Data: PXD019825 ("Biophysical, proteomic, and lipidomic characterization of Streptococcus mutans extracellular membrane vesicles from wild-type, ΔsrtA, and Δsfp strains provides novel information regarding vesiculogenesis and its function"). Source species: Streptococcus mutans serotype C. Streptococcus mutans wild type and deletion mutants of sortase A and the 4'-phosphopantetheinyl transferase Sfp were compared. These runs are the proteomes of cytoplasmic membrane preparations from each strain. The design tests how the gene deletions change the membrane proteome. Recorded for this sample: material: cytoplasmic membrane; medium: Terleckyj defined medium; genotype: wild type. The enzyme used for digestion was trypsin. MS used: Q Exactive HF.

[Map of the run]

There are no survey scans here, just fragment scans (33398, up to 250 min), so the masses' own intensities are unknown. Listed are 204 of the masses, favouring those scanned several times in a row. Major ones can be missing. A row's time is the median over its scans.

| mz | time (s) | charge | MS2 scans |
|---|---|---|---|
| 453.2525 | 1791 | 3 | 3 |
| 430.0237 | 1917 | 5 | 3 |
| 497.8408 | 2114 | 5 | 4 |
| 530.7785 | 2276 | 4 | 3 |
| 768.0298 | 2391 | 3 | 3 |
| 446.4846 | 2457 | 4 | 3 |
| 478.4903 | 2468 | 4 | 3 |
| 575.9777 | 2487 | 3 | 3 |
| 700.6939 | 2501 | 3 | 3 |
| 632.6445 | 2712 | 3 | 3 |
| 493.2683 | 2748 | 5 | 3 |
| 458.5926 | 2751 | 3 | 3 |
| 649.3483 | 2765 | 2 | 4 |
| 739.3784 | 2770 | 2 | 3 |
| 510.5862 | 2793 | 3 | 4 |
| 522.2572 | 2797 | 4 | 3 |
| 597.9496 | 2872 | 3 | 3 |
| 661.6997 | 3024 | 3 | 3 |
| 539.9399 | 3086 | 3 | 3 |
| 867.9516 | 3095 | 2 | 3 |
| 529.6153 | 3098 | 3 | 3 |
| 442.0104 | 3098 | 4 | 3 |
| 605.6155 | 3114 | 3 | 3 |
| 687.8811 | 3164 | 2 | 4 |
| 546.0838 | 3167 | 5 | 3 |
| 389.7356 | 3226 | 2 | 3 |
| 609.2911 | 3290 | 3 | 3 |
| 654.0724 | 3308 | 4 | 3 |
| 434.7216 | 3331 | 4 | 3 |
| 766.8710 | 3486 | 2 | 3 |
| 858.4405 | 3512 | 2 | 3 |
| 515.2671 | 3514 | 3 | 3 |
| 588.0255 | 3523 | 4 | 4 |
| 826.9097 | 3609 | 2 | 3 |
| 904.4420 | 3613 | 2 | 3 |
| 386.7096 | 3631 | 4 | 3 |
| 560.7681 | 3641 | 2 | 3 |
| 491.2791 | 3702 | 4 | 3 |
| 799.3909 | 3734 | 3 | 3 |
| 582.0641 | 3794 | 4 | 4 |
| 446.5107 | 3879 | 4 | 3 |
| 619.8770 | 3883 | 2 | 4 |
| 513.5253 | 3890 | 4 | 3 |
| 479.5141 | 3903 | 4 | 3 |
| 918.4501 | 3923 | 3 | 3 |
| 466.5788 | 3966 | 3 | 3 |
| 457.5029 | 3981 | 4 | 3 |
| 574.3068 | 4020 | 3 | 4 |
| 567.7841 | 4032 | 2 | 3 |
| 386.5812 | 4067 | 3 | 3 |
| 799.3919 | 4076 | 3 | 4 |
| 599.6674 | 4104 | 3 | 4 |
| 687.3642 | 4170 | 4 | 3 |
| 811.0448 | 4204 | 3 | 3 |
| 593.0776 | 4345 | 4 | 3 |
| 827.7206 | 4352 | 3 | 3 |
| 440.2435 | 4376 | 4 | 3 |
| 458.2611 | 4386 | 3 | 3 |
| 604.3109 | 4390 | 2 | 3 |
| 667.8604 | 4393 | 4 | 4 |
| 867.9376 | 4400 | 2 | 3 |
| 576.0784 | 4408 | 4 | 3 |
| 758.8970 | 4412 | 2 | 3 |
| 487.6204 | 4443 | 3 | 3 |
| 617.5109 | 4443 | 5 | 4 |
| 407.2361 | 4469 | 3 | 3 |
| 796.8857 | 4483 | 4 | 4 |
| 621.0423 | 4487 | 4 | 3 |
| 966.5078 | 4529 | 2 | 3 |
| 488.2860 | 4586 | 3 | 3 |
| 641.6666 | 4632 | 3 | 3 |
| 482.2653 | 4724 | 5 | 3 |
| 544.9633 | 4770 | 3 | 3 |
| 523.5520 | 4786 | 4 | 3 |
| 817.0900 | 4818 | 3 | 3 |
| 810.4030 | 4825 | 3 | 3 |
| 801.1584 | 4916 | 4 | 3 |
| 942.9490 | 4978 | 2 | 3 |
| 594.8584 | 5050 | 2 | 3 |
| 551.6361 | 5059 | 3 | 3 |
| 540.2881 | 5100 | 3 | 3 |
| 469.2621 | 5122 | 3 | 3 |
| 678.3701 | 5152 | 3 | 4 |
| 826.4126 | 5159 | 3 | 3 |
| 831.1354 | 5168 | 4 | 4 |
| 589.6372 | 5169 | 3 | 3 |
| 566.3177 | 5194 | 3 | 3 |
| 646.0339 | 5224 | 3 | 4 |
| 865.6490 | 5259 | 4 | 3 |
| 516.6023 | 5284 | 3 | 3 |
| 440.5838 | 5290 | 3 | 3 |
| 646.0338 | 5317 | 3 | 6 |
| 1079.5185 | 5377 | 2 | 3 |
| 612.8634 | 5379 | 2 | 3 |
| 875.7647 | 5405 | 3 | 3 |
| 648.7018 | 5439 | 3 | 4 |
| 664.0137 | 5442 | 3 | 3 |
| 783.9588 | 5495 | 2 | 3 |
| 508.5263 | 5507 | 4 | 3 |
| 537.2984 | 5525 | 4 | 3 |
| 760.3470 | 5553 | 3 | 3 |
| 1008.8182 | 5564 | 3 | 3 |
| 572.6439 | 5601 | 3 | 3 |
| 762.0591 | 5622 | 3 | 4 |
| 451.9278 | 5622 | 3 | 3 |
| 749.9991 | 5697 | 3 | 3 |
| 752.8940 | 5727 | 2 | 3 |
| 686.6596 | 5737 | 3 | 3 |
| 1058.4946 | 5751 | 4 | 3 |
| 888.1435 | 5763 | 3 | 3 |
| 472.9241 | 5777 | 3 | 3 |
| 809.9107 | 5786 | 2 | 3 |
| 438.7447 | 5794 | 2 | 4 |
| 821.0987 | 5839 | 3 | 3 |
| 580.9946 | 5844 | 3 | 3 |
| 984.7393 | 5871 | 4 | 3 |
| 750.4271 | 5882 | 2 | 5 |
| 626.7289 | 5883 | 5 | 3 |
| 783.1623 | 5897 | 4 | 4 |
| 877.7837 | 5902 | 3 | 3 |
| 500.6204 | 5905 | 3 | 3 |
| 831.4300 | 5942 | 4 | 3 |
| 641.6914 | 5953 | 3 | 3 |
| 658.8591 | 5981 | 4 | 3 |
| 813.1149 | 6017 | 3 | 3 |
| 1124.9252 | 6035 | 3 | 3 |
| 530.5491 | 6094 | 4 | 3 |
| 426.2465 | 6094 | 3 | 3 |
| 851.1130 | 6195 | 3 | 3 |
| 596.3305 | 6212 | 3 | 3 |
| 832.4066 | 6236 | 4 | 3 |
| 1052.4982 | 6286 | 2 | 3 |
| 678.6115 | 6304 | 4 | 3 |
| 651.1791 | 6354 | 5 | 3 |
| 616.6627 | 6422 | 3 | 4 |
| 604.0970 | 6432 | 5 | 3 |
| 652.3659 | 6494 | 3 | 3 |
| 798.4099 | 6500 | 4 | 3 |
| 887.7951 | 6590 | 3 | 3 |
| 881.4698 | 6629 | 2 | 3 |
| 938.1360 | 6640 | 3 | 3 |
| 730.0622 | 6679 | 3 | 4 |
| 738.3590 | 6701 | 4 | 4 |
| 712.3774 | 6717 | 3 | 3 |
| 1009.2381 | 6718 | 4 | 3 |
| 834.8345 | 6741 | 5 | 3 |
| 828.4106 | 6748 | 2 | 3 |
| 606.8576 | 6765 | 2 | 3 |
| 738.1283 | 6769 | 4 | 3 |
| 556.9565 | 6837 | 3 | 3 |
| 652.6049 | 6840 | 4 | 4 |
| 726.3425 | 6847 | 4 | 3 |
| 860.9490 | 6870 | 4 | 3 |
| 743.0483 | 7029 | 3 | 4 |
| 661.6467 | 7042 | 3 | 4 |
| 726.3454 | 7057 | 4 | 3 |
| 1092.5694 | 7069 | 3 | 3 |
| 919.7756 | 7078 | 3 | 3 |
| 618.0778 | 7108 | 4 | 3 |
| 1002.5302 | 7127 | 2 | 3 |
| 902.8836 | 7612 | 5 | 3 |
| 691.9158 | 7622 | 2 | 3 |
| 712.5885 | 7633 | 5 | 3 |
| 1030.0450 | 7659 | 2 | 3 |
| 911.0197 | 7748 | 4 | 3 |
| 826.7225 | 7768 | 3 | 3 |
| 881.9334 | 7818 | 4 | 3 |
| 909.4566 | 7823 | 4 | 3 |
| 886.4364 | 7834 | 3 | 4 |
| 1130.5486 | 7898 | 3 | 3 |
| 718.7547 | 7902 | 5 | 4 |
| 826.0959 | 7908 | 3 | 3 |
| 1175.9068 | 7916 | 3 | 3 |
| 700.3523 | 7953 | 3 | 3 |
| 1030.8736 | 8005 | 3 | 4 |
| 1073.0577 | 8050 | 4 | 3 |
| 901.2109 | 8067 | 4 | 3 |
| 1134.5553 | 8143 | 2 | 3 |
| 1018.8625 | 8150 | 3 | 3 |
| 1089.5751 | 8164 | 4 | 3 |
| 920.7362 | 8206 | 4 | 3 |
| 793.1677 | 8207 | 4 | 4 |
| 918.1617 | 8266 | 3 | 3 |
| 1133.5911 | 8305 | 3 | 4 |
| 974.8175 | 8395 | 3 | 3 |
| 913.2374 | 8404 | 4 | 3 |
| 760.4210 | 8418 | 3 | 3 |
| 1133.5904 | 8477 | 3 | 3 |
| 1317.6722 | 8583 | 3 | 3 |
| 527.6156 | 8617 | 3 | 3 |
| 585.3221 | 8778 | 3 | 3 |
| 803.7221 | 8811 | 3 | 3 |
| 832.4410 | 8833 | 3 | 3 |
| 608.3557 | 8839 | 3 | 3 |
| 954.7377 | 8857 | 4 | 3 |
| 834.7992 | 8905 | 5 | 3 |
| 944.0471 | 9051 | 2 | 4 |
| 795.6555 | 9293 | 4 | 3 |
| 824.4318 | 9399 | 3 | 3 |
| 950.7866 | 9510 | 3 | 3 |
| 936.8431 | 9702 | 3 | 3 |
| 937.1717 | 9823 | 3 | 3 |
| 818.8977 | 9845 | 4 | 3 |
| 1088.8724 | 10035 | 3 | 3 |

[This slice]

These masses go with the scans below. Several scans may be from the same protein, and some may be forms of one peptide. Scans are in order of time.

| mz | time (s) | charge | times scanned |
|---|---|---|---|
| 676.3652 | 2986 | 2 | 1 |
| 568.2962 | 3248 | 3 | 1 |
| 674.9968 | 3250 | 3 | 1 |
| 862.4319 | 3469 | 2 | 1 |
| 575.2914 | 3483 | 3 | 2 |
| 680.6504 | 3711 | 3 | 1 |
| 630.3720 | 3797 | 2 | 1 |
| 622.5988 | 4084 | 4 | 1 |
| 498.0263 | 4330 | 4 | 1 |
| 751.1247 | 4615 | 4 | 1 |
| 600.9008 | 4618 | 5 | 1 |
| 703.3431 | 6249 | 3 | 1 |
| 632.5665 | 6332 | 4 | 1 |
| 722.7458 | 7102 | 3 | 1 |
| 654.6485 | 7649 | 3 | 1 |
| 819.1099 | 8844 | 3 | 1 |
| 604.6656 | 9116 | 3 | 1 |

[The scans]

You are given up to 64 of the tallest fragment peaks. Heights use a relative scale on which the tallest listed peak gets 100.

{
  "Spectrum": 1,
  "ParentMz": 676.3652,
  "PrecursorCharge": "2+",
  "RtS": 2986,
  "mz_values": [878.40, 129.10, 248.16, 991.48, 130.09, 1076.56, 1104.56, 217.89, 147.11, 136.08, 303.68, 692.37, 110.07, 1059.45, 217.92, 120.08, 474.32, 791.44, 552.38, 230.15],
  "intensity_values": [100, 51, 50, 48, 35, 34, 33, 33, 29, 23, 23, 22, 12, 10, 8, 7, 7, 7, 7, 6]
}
Ion assignments: {"y1 +K": 147.11, "y2 +T": 248.16, "y4 +LL": 474.32, "b7": 878.40, "b8 +L": 991.48, "b9 +L": 1104.56, "y1-H2O": 129.10, "y1-NH3": 130.09, "y2-H2O": 230.15, "a9": 1076.56, "imm. Y": 136.08}
Sequence: RLENYSDLLTK
Confidence in the match: 90%
From: CRISPR-associated endonuclease Cas9 (cas9, Q8DTE3)

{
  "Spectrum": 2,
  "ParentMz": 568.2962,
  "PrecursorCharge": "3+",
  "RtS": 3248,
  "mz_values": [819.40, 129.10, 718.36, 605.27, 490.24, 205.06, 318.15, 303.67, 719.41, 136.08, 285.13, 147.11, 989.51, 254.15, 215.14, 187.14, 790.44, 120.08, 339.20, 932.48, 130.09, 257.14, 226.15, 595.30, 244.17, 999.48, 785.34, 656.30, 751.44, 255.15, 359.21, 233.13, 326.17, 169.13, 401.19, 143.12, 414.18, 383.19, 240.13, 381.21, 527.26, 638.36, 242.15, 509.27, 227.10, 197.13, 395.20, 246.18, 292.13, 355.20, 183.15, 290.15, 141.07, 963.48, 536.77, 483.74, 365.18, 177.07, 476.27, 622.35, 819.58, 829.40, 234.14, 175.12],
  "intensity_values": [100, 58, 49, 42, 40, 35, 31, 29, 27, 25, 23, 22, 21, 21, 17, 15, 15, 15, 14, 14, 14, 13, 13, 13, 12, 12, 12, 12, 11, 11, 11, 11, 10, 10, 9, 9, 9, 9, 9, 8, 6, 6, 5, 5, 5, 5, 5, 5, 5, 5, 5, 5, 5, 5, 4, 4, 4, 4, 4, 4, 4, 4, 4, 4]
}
Ion assignments: {"y1 +K": 147.11, "y2 +S": 234.14, "y3 +F": 381.21, "y4 +Q": 509.27, "y5 +L": 622.35, "y6 +P": 719.41, "y7 +A": 790.44, "b2 +HF": 285.13, "b3 +E": 414.18, "b4 +L": 527.26, "b5 +E": 656.30, "b6 +E": 785.34, "y1-H2O": 129.10, "y1-NH3": 130.09, "b8-H2O++": 483.74, "a2": 257.14, "internal PLQ": 339.20, "imm. F": 120.08}
Sequence: HFELEEKAPLQFSK
Confidence in the match: 99%
From: CRISPR-associated endonuclease Cas9 (cas9, Q8DTE3)

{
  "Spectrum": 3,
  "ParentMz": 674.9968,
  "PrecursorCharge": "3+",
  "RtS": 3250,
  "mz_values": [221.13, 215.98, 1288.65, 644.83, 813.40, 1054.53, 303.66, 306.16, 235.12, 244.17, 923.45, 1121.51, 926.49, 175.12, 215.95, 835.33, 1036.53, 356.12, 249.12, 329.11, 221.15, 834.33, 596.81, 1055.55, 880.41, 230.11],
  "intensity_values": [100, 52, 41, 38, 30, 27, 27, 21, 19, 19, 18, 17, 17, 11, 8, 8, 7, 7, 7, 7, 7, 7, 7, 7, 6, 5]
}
Ion assignments: {"y1 +R": 175.12, "y2 +M": 306.16, "y6": 813.40, "y7 +I": 926.49, "y8 +Q": 1054.53, "y10 +PH": 1288.65, "y10++": 644.83, "b2 +TF": 249.12, "y8-H2O": 1036.53, "a2": 221.13, "internal PH": 235.12}
Sequence: TFDNGSIPHQIHLQEMR
Confidence in the match: 90%
From: CRISPR-associated endonuclease Cas9 (cas9, Q8DTE3)

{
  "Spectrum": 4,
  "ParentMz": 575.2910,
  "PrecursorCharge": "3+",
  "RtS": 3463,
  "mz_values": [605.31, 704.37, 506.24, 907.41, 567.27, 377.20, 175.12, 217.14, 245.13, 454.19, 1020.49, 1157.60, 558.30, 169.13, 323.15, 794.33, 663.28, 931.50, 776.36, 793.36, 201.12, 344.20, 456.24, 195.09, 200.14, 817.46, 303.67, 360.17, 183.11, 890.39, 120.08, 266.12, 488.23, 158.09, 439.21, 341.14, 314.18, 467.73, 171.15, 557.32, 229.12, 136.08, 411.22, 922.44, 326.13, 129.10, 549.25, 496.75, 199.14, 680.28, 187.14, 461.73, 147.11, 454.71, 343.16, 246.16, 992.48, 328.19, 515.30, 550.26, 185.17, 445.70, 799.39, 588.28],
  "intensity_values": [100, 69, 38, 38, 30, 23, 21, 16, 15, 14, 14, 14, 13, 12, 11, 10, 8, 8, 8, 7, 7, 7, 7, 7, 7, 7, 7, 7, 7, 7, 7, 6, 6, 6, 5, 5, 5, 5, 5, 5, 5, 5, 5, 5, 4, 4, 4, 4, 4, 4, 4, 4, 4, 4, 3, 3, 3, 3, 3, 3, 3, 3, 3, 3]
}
Ion assignments: {"y1 +R": 175.12, "y2 +A": 246.16, "y3 +M": 377.20, "y4 +E": 506.24, "y5 +V": 605.31, "y6 +V": 704.37, "y7 +I": 817.46, "y8 +N": 931.50, "y10 +PE": 1157.60, "b2 +IM": 245.13, "b4 +GH": 439.21, "b5 +Q": 567.27, "b7 +PE": 793.36, "b8 +N": 907.41, "b9 +I": 1020.49, "y1-NH3": 158.09, "y3-NH3": 360.17, "y4-H2O": 488.23, "y5-NH3": 588.28, "b8-NH3": 890.39, "b8-NH3++": 445.70, "a2": 217.14, "a4": 411.22, "internal VV-CO": 171.15, "internal GH": 195.09, "internal VV": 199.14, "internal HQ": 266.12, "internal GHQ": 323.15, "internal MGH": 326.13, "internal PEN": 341.14, "internal MGHQ": 454.19}
Sequence: IMGHQPENIVVEMAR
Confidence in the match: 99%
From: CRISPR-associated endonuclease Cas9 (cas9, Q8DTE3)

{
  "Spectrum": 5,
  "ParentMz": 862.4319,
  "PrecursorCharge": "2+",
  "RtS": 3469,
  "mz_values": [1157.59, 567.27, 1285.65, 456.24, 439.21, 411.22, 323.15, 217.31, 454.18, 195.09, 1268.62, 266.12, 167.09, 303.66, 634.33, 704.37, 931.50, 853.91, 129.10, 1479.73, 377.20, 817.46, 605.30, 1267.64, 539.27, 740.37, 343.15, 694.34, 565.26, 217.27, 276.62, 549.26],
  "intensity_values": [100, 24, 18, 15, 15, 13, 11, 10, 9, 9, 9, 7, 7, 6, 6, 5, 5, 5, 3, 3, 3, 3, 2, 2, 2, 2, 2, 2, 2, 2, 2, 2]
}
The same neutral mass as scan 4, at another charge and at about the same time. Shared peaks include scan 4's b4, b5, y3, y5, y6, y7, y8 and y10.
Ion assignments: {"y3 +MAR": 377.20, "y5 +VE": 605.30, "y6 +V": 704.37, "y7 +I": 817.46, "y8 +N": 931.50, "y10 +PE": 1157.59, "y11 +Q": 1285.65, "y13 +GH": 1479.73, "y13++": 740.37, "b4": 439.21, "b5 +Q": 567.27, "y11-H2O": 1267.64, "y11-NH3": 1268.62, "y11-H2O++": 634.33, "b5-H2O": 549.26, "a4": 411.22, "a5": 539.27, "parent-NH3++": 853.91, "internal GH-CO": 167.09, "internal GH": 195.09, "internal HQ": 266.12, "internal GHQ": 323.15, "internal MGHQ": 454.18}
Sequence: IMGHQPENIVVEMAR
Confidence in the match: 99%
From: CRISPR-associated endonuclease Cas9 (cas9, Q8DTE3)

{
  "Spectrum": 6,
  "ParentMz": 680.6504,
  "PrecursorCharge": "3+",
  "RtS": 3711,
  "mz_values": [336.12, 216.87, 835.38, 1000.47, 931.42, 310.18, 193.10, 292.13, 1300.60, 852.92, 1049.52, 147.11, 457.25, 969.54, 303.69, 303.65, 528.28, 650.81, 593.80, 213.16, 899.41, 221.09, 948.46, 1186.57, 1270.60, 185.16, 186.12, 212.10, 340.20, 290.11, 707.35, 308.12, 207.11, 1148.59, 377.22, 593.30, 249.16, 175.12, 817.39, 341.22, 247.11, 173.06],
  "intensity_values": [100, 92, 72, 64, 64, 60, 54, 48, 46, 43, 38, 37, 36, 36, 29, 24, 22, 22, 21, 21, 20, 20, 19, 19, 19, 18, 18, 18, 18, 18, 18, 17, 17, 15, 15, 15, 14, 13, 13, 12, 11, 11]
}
Ion assignments: {"y1 +K": 147.11, "y2 +Y": 310.18, "y3 +F": 457.25, "y4 +A": 528.28, "y7 +NQE": 899.41, "y8 +T": 1000.47, "y10++ +GK": 593.30, "y11 +D": 1300.60, "y11++": 650.81, "y12++ +I": 707.35, "y14++ +GY": 817.39, "y15++ +A": 852.92, "b2 +DG": 173.06, "b3 +Y": 336.12, "a3": 308.12, "internal GK": 186.12, "internal GY-CO": 193.10, "internal GY": 221.09, "internal GYA": 292.13, "y10++ iso1": 593.80}
Sequence: DGYAGYIDGKTNQEAFYK
Confidence in the match: 99%
From: CRISPR-associated endonuclease Cas9 (cas9, Q8DTE3)

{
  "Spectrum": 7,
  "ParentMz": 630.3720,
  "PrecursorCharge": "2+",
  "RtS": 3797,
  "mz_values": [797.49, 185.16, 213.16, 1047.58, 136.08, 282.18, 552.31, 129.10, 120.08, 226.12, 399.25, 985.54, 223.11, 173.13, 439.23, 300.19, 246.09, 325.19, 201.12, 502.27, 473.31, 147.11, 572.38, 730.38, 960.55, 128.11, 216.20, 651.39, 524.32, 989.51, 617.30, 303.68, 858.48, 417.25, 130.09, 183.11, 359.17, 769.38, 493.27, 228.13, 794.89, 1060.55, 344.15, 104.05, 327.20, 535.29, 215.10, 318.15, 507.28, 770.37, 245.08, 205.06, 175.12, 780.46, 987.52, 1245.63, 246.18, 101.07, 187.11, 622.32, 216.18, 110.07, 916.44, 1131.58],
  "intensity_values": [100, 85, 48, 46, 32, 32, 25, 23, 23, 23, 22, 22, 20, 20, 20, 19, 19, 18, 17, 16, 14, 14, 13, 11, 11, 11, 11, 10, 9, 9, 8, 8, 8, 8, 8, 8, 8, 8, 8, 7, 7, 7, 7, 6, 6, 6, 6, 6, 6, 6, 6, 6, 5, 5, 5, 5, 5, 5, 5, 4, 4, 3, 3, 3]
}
Ion assignments: {"y1 +K": 147.11, "y2 +V": 246.18, "y4 +NI": 473.31, "y5 +V": 572.38, "y7 +PQ": 797.49, "y7++": 399.25, "y8 +Y": 960.55, "y9 +S": 1047.58, "b2 +VL": 213.16, "b3 +S": 300.19, "y1-H2O": 129.10, "y1-NH3": 130.09, "y7-NH3": 780.46, "b3-H2O": 282.18, "a2": 185.16, "internal LS-CO": 173.13, "internal LS-H2O": 183.11, "internal LS": 201.12, "internal PQ": 226.12, "internal QV": 228.13, "internal PQV": 325.19, "internal VNI": 327.20, "internal PQVN": 439.23, "internal PQVNI": 552.31, "internal PQVNIV": 651.39, "imm. Q": 101.07, "imm. Y": 136.08}
Sequence: VLSYPQVNIVK
Confidence in the match: 99%
From: CRISPR-associated endonuclease Cas9 (cas9, Q8DTE3)

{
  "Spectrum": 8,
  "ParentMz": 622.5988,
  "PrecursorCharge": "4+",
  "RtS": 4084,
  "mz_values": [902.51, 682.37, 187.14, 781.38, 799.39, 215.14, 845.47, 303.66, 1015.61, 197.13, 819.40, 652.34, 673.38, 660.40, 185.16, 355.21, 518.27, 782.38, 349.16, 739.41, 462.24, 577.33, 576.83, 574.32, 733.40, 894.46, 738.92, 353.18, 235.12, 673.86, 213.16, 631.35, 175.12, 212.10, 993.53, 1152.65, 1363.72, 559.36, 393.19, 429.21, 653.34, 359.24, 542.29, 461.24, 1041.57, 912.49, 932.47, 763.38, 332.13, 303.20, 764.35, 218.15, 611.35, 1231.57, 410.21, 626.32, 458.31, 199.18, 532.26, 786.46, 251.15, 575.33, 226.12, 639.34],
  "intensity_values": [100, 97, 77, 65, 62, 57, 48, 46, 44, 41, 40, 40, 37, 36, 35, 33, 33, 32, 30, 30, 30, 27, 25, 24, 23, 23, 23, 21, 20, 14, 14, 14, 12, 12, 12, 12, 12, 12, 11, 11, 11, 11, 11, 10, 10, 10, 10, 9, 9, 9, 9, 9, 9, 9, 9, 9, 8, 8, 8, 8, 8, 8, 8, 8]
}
Ion assignments: {"y2 +AK": 218.15, "y3 +H": 355.21, "y4 +Y": 518.27, "y5 +L": 631.35, "y8 +GTL": 902.51, "y9 +L": 1015.61, "y10 +H": 1152.65, "y10++": 576.83, "y12++ +PN": 682.37, "y13++ +L": 738.92, "b7": 799.39, "b8 +I": 912.49, "b11++ +VLP": 611.35, "y12-H2O++": 673.38, "y12-NH3++": 673.86, "b3-H2O": 353.18, "b6-H2O": 652.34, "b7-H2O": 781.38, "b7-NH3": 782.38, "b8-H2O": 894.46, "b9-H2O": 993.53, "a2": 215.14, "internal IV-CO": 185.16, "internal PN": 212.10, "internal IV": 213.16, "internal HL": 251.15, "internal PNH": 349.16, "internal KGNE": 429.21, "internal LPNH": 462.24, "y10++ iso1": 577.33, "y13++ iso1": 739.41}
Sequence: ELQKGNEIVLPNHLGTLLYHAK
Confidence in the match: 99%
From: CRISPR-associated endonuclease Cas9 (cas9, Q8DTE3)

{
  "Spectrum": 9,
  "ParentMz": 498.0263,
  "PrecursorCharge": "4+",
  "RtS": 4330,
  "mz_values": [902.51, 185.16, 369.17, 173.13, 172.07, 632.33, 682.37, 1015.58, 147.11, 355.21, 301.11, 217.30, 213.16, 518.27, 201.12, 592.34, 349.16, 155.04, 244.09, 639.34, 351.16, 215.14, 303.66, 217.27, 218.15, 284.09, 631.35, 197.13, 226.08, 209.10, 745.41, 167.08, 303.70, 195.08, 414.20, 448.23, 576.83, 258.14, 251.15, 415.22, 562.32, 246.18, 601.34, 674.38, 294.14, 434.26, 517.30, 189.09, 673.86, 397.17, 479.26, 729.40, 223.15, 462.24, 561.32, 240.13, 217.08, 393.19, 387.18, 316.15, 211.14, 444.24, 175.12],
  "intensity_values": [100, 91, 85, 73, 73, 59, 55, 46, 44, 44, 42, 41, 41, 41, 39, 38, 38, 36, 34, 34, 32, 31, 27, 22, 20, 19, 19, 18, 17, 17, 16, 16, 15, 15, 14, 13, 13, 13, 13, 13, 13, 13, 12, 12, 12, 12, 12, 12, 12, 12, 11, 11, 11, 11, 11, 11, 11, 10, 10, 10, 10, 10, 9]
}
Relative to scan 8, the neutral mass is about 498.29 Da lighter. The peaks in common include scan 8's y2, y3, y4, y5, y8, y10++ and y12++. Moved by the same mass: scan 8's b8 to 414.20 (b4 here).
Ion assignments: {"y1 +K": 147.11, "y2 +A": 218.15, "y3 +H": 355.21, "y4 +Y": 518.27, "y5 +L": 631.35, "y8 +GTL": 902.51, "y9 +L": 1015.58, "y10++ +H": 576.83, "y12++ +PN": 682.37, "b2 +GN": 172.07, "b3 +E": 301.11, "b4 +I": 414.20, "y2-NH3": 201.12, "y12-NH3++": 673.86, "b2-NH3": 155.04, "b3-NH3": 284.09, "b4-NH3": 397.17, "internal PNH": 349.16, "internal LPNH": 462.24}
Sequence: GNEIVLPNHLGTLLYHAK
Confidence in the match: 99%
From: CRISPR-associated endonuclease Cas9 (cas9, Q8DTE3)

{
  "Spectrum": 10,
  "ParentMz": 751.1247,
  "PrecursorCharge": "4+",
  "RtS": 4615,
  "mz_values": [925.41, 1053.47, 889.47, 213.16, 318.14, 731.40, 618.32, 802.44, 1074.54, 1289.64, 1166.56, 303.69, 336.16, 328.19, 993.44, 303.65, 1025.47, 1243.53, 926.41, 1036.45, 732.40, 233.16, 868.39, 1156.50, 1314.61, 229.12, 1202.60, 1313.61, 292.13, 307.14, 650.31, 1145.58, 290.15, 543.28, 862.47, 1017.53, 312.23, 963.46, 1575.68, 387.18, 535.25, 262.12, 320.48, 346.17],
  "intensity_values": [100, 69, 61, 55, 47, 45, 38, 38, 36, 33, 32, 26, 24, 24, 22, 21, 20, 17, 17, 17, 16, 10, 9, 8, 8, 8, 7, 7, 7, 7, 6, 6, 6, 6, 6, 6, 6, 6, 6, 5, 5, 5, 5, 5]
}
Ion assignments: {"y2 +C[Carbamidomethyl]K": 307.14, "y4 +DL": 535.25, "y8": 993.44, "y9 +Y": 1156.50, "y10 +S": 1243.53, "y13 +FNA": 1575.68, "b2 +IV": 213.16, "b3 +D": 328.19, "b20-H2O++": 1074.54}
Sequence: IVDLTGLDKENKVFNASYGTYHDLC[Carbamidomethyl]K at M+1
Confidence in the match: 85%
From: CRISPR-associated endonuclease Cas9 (cas9, Q8DTE3)

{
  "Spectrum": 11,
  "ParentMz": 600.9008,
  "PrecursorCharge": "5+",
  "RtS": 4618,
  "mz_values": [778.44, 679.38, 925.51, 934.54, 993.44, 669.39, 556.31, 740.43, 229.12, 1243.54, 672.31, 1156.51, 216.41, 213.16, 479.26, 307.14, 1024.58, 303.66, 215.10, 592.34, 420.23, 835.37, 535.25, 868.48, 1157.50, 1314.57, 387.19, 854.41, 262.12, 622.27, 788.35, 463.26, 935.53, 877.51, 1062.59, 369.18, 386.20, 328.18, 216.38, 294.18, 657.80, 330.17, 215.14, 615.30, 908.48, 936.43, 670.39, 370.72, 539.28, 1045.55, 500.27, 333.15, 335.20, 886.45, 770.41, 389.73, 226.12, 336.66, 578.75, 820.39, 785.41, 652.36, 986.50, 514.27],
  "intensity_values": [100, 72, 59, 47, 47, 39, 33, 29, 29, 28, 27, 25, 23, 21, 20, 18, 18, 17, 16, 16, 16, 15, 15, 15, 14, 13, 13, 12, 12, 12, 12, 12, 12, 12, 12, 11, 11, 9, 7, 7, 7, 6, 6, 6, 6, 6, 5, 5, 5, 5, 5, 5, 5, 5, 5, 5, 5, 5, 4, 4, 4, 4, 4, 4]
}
Ion assignments: {"y2 +C[Carbamidomethyl]K": 307.14, "y3 +L": 420.23, "y4 +D": 535.25, "y5 +H": 672.31, "y5++": 336.66, "y6 +Y": 835.37, "y7 +T": 936.43, "y8 +G": 993.44, "y9 +Y": 1156.51, "y9++": 578.75, "y10 +S": 1243.54, "y10++": 622.27, "y11 +A": 1314.57, "y11++": 657.80, "y13++ +FN": 788.35, "y21+++": 820.39, "b2 +IV": 213.16, "b3 +D": 328.18, "internal DLT": 330.17, "internal FNA": 333.15, "internal DLTG": 387.19}
Sequence: IVDLTGLDKENKVFNASYGTYHDLC[Carbamidomethyl]K
Confidence in the match: 99%
From: CRISPR-associated endonuclease Cas9 (cas9, Q8DTE3)
Likely co-fragmented peptide: KLDAQIAQGVVSINAFK (3+), giving y2 294.18, y4 479.26, b5 556.31, y5 592.34, b6 669.39, y6 679.38, b7 740.43, y7 778.44, y8 877.51, b9 925.51, y9 934.54, b10 1024.58, y10 1062.59

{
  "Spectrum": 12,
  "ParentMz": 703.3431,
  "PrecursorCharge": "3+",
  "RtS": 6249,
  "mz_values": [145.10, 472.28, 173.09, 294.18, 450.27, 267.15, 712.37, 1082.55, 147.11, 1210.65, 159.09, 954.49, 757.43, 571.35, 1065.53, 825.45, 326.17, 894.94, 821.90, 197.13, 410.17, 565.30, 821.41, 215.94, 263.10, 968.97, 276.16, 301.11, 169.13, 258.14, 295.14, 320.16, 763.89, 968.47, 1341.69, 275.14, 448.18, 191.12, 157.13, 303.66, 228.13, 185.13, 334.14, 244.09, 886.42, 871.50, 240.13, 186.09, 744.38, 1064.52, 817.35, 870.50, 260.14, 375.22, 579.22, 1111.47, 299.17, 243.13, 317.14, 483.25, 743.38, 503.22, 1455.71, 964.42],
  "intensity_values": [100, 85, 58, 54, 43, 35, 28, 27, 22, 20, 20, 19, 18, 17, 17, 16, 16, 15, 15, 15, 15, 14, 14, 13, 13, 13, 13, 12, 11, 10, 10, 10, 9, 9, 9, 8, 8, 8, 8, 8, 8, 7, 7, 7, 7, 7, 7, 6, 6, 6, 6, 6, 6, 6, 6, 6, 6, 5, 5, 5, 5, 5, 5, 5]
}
Ion assignments: {"y1 +K": 147.11, "y2 +F": 294.18, "y3++ +V": 197.13, "y4 +G": 450.27, "y5 +D": 565.30, "y6 +F": 712.37, "y7 +I": 825.45, "y8 +E": 954.49, "y9 +Q": 1082.55, "y10 +K": 1210.65, "y11 +M": 1341.69, "y13++ +AN": 763.89, "y14++ +D": 821.41, "y15++ +F": 894.94, "y16++ +F": 968.47, "b2 +TA": 173.09, "b3 +F": 320.16, "y9-NH3": 1065.53, "y15-NH3++": 886.42, "a2": 145.10, "internal AN": 186.09, "internal EI": 243.13, "internal MK": 260.14, "internal FD": 263.10, "internal FF-CO": 267.15, "internal FF": 295.14, "internal DAN": 301.11, "internal FDA": 334.14, "internal FFD": 410.17, "internal FDAN": 448.18, "y14++ iso1": 821.90, "y16++ iso1": 968.97}
Sequence: TAFFDANMKQEIFDGVFK
Confidence in the match: 99%
From: CRISPR-associated endonuclease Cas9 (cas9, Q8DTE3)
Likely co-fragmented peptide: TTNLALEYSDQLWVPVEK (3+), giving y2 276.16, b3 317.14, y3 375.22, y4 472.28, y5 571.35, y6 757.43

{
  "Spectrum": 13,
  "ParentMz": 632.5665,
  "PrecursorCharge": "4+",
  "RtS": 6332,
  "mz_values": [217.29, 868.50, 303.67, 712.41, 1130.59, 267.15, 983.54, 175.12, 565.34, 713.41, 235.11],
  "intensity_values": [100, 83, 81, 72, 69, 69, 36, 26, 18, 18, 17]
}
Ion assignments: {"y1 +R": 175.12, "y4 +KVY": 565.34, "y5 +F": 712.41, "y7 +GV": 868.50, "y8 +D": 983.54, "y9 +F": 1130.59}
Sequence: TAFFDANMKQEIFDGVFKVYR at M+1
Confidence in the match: 75%
Alternatives: TAFFDAN[Deamidated]MKQEIFDGVFKVYR, 10%
Either deamidation, or the instrument picked a heavier isotope.
From: CRISPR-associated endonuclease Cas9 (cas9, Q8DTE3)

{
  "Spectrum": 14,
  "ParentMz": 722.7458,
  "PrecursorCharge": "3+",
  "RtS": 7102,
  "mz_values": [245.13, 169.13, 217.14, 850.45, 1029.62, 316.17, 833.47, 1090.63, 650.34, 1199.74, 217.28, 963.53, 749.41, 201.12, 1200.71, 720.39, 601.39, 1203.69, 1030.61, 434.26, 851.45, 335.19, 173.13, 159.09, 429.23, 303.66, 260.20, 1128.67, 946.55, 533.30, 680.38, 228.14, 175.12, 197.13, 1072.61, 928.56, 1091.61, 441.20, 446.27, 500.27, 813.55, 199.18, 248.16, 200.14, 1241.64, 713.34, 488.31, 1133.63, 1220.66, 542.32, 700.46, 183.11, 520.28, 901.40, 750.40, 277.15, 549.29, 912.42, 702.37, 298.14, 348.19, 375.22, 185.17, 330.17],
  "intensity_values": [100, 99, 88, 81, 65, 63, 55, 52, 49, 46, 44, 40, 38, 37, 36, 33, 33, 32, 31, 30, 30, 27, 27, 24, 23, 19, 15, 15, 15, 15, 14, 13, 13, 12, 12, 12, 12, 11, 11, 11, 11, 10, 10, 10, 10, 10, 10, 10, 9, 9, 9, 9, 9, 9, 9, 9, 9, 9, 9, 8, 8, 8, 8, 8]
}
Ion assignments: {"y2 +TK": 248.16, "y3 +S": 335.19, "y4 +V": 434.26, "y5 +D": 549.29, "y6 +T": 650.34, "y7 +V": 749.41, "y8 +T": 850.45, "y9 +L": 963.53, "y11 +GI": 1133.63, "y12 +S": 1220.66, "b4": 520.28, "b6 +SI": 720.39, "b7 +L": 833.47, "b8 +L": 946.55, "b10 +SG": 1090.63, "b11 +I": 1203.69, "y3-H2O++": 159.09, "b6-H2O": 702.37, "b8-H2O": 928.56, "b10-H2O": 1072.61, "internal DSIL": 429.23}
Sequence: KLYDSILLSGILTVTDVSTK
Confidence in the match: 99%
From: a variant or close relative of CRISPR-associated endonuclease Cas9 (cas9, Q8DTE3)

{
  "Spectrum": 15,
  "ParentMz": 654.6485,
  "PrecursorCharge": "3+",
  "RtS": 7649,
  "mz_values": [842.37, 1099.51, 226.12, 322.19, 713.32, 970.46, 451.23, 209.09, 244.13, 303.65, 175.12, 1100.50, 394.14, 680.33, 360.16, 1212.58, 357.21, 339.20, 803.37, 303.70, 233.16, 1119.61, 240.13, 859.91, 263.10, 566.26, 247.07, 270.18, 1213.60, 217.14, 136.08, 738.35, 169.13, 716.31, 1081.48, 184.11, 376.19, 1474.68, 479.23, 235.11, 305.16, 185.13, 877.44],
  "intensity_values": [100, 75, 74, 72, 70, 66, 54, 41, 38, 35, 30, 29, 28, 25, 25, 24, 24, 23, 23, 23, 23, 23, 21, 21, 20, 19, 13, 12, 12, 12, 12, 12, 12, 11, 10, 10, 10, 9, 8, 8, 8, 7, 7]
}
Ion assignments: {"y1 +R": 175.12, "y2 +F": 322.19, "y3 +E": 451.23, "y3++": 226.12, "y4 +D": 566.26, "y5 +F": 713.32, "y6 +E": 842.37, "y7 +K": 970.46, "y8 +E": 1099.51, "y9 +L": 1212.58, "y10++ +F": 680.33, "y11 +D": 1474.68, "y12++ +M": 803.37, "y13++ +L": 859.91, "b2 +DK": 244.13, "b3 +L": 357.21, "y2-NH3": 305.16, "b3-H2O": 339.20, "internal DF-CO": 235.11, "internal MD": 247.07, "internal DF": 263.10, "internal LMD": 360.16, "internal DFL": 376.19, "internal MDF": 394.14}
Sequence: DKLMDFLEKEFDEFR
Confidence in the match: 99%
From: CRISPR-associated endonuclease Cas9 (cas9, Q8DTE3)

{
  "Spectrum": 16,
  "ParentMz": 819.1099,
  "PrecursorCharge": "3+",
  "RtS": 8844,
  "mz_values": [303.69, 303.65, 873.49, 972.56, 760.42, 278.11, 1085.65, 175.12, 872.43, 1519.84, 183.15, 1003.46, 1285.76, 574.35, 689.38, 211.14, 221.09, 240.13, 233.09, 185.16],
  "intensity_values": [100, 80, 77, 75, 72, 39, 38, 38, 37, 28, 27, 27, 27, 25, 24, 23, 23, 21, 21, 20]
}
Ion assignments: {"y5": 574.35, "y6 +D": 689.38, "y7 +A": 760.42, "y8 +I": 873.49, "y9 +V": 972.56, "y10 +L": 1085.65, "y12 +SI": 1285.76, "b2 +YG": 221.09, "b3 +G": 278.11, "internal PI-CO": 183.15, "internal PI": 211.14}
Sequence: YGGFDSPIVAYSILVIADIEKGK
Confidence in the match: 90%
From: CRISPR-associated endonuclease Cas9 (cas9, Q8DTE3)

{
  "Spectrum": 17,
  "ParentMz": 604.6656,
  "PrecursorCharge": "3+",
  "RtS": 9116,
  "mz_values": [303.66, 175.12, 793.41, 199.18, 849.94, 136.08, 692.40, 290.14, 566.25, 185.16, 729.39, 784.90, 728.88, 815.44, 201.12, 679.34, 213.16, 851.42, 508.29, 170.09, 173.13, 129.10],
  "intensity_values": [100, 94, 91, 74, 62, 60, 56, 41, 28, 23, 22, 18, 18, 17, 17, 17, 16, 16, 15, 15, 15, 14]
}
Ion assignments: {"y1 +R": 175.12, "y2 +D": 290.14, "y4 +FE": 566.25, "y5 +L": 679.34, "y12++": 728.88, "y13++ +E": 793.41, "y14++ +L": 849.94, "y13-NH3++": 784.90, "a2": 199.18, "internal IV-CO": 185.16, "internal IV": 213.16}
Sequence: ILEDIVLTLTLFEDR and a sodium ion in place of a proton (+21.982 Da), position not fixed by the fragments
Confidence in the match: 90%
From: CRISPR-associated endonuclease Cas9 (cas9, Q8DTE3)

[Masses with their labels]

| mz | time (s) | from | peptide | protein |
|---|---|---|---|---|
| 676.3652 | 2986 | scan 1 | RLENYSDLLTK | cas9 |
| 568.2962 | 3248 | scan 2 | HFELEEKAPLQFSK | cas9 |
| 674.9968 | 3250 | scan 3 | TFDNGSIPHQIHLQEMR | cas9 |
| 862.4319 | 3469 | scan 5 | IMGHQPENIVVEMAR | cas9 |
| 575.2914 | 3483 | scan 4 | IMGHQPENIVVEMAR | cas9 |
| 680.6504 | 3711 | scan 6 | DGYAGYIDGKTNQEAFYK | cas9 |
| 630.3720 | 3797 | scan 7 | VLSYPQVNIVK | cas9 |
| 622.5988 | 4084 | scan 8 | ELQKGNEIVLPNHLGTLLYHAK | cas9 |
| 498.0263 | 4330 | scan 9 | GNEIVLPNHLGTLLYHAK | cas9 |
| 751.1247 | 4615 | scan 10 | IVDLTGLDKENKVFNASYGTYHDLC[Carbamidomethyl]K at M+1 | cas9 |
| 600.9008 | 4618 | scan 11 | IVDLTGLDKENKVFNASYGTYHDLC[Carbamidomethyl]K | cas9 |
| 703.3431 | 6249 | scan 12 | TAFFDANMKQEIFDGVFK | cas9 |
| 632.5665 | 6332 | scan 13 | TAFFDANMKQEIFDGVFKVYR at M+1 (uncertain) | cas9 |
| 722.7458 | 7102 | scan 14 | KLYDSILLSGILTVTDVSTK | a variant or close relative of cas9 |
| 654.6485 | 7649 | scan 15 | DKLMDFLEKEFDEFR | cas9 |
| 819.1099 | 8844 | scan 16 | YGGFDSPIVAYSILVIADIEKGK | cas9 |
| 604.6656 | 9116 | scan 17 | ILEDIVLTLTLFEDR with a sodium ion in place of a proton (+21.982 Da); the site is not settled | cas9 |

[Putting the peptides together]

- Scans 1, 2, 3, 4, 5, 6, 7, 8, 9, 10, 11, 12, 13, 14, 15, 16 and 17: 15 peptides of CRISPR-associated endonuclease Cas9 (cas9, Q8DTE3) or of its close relatives.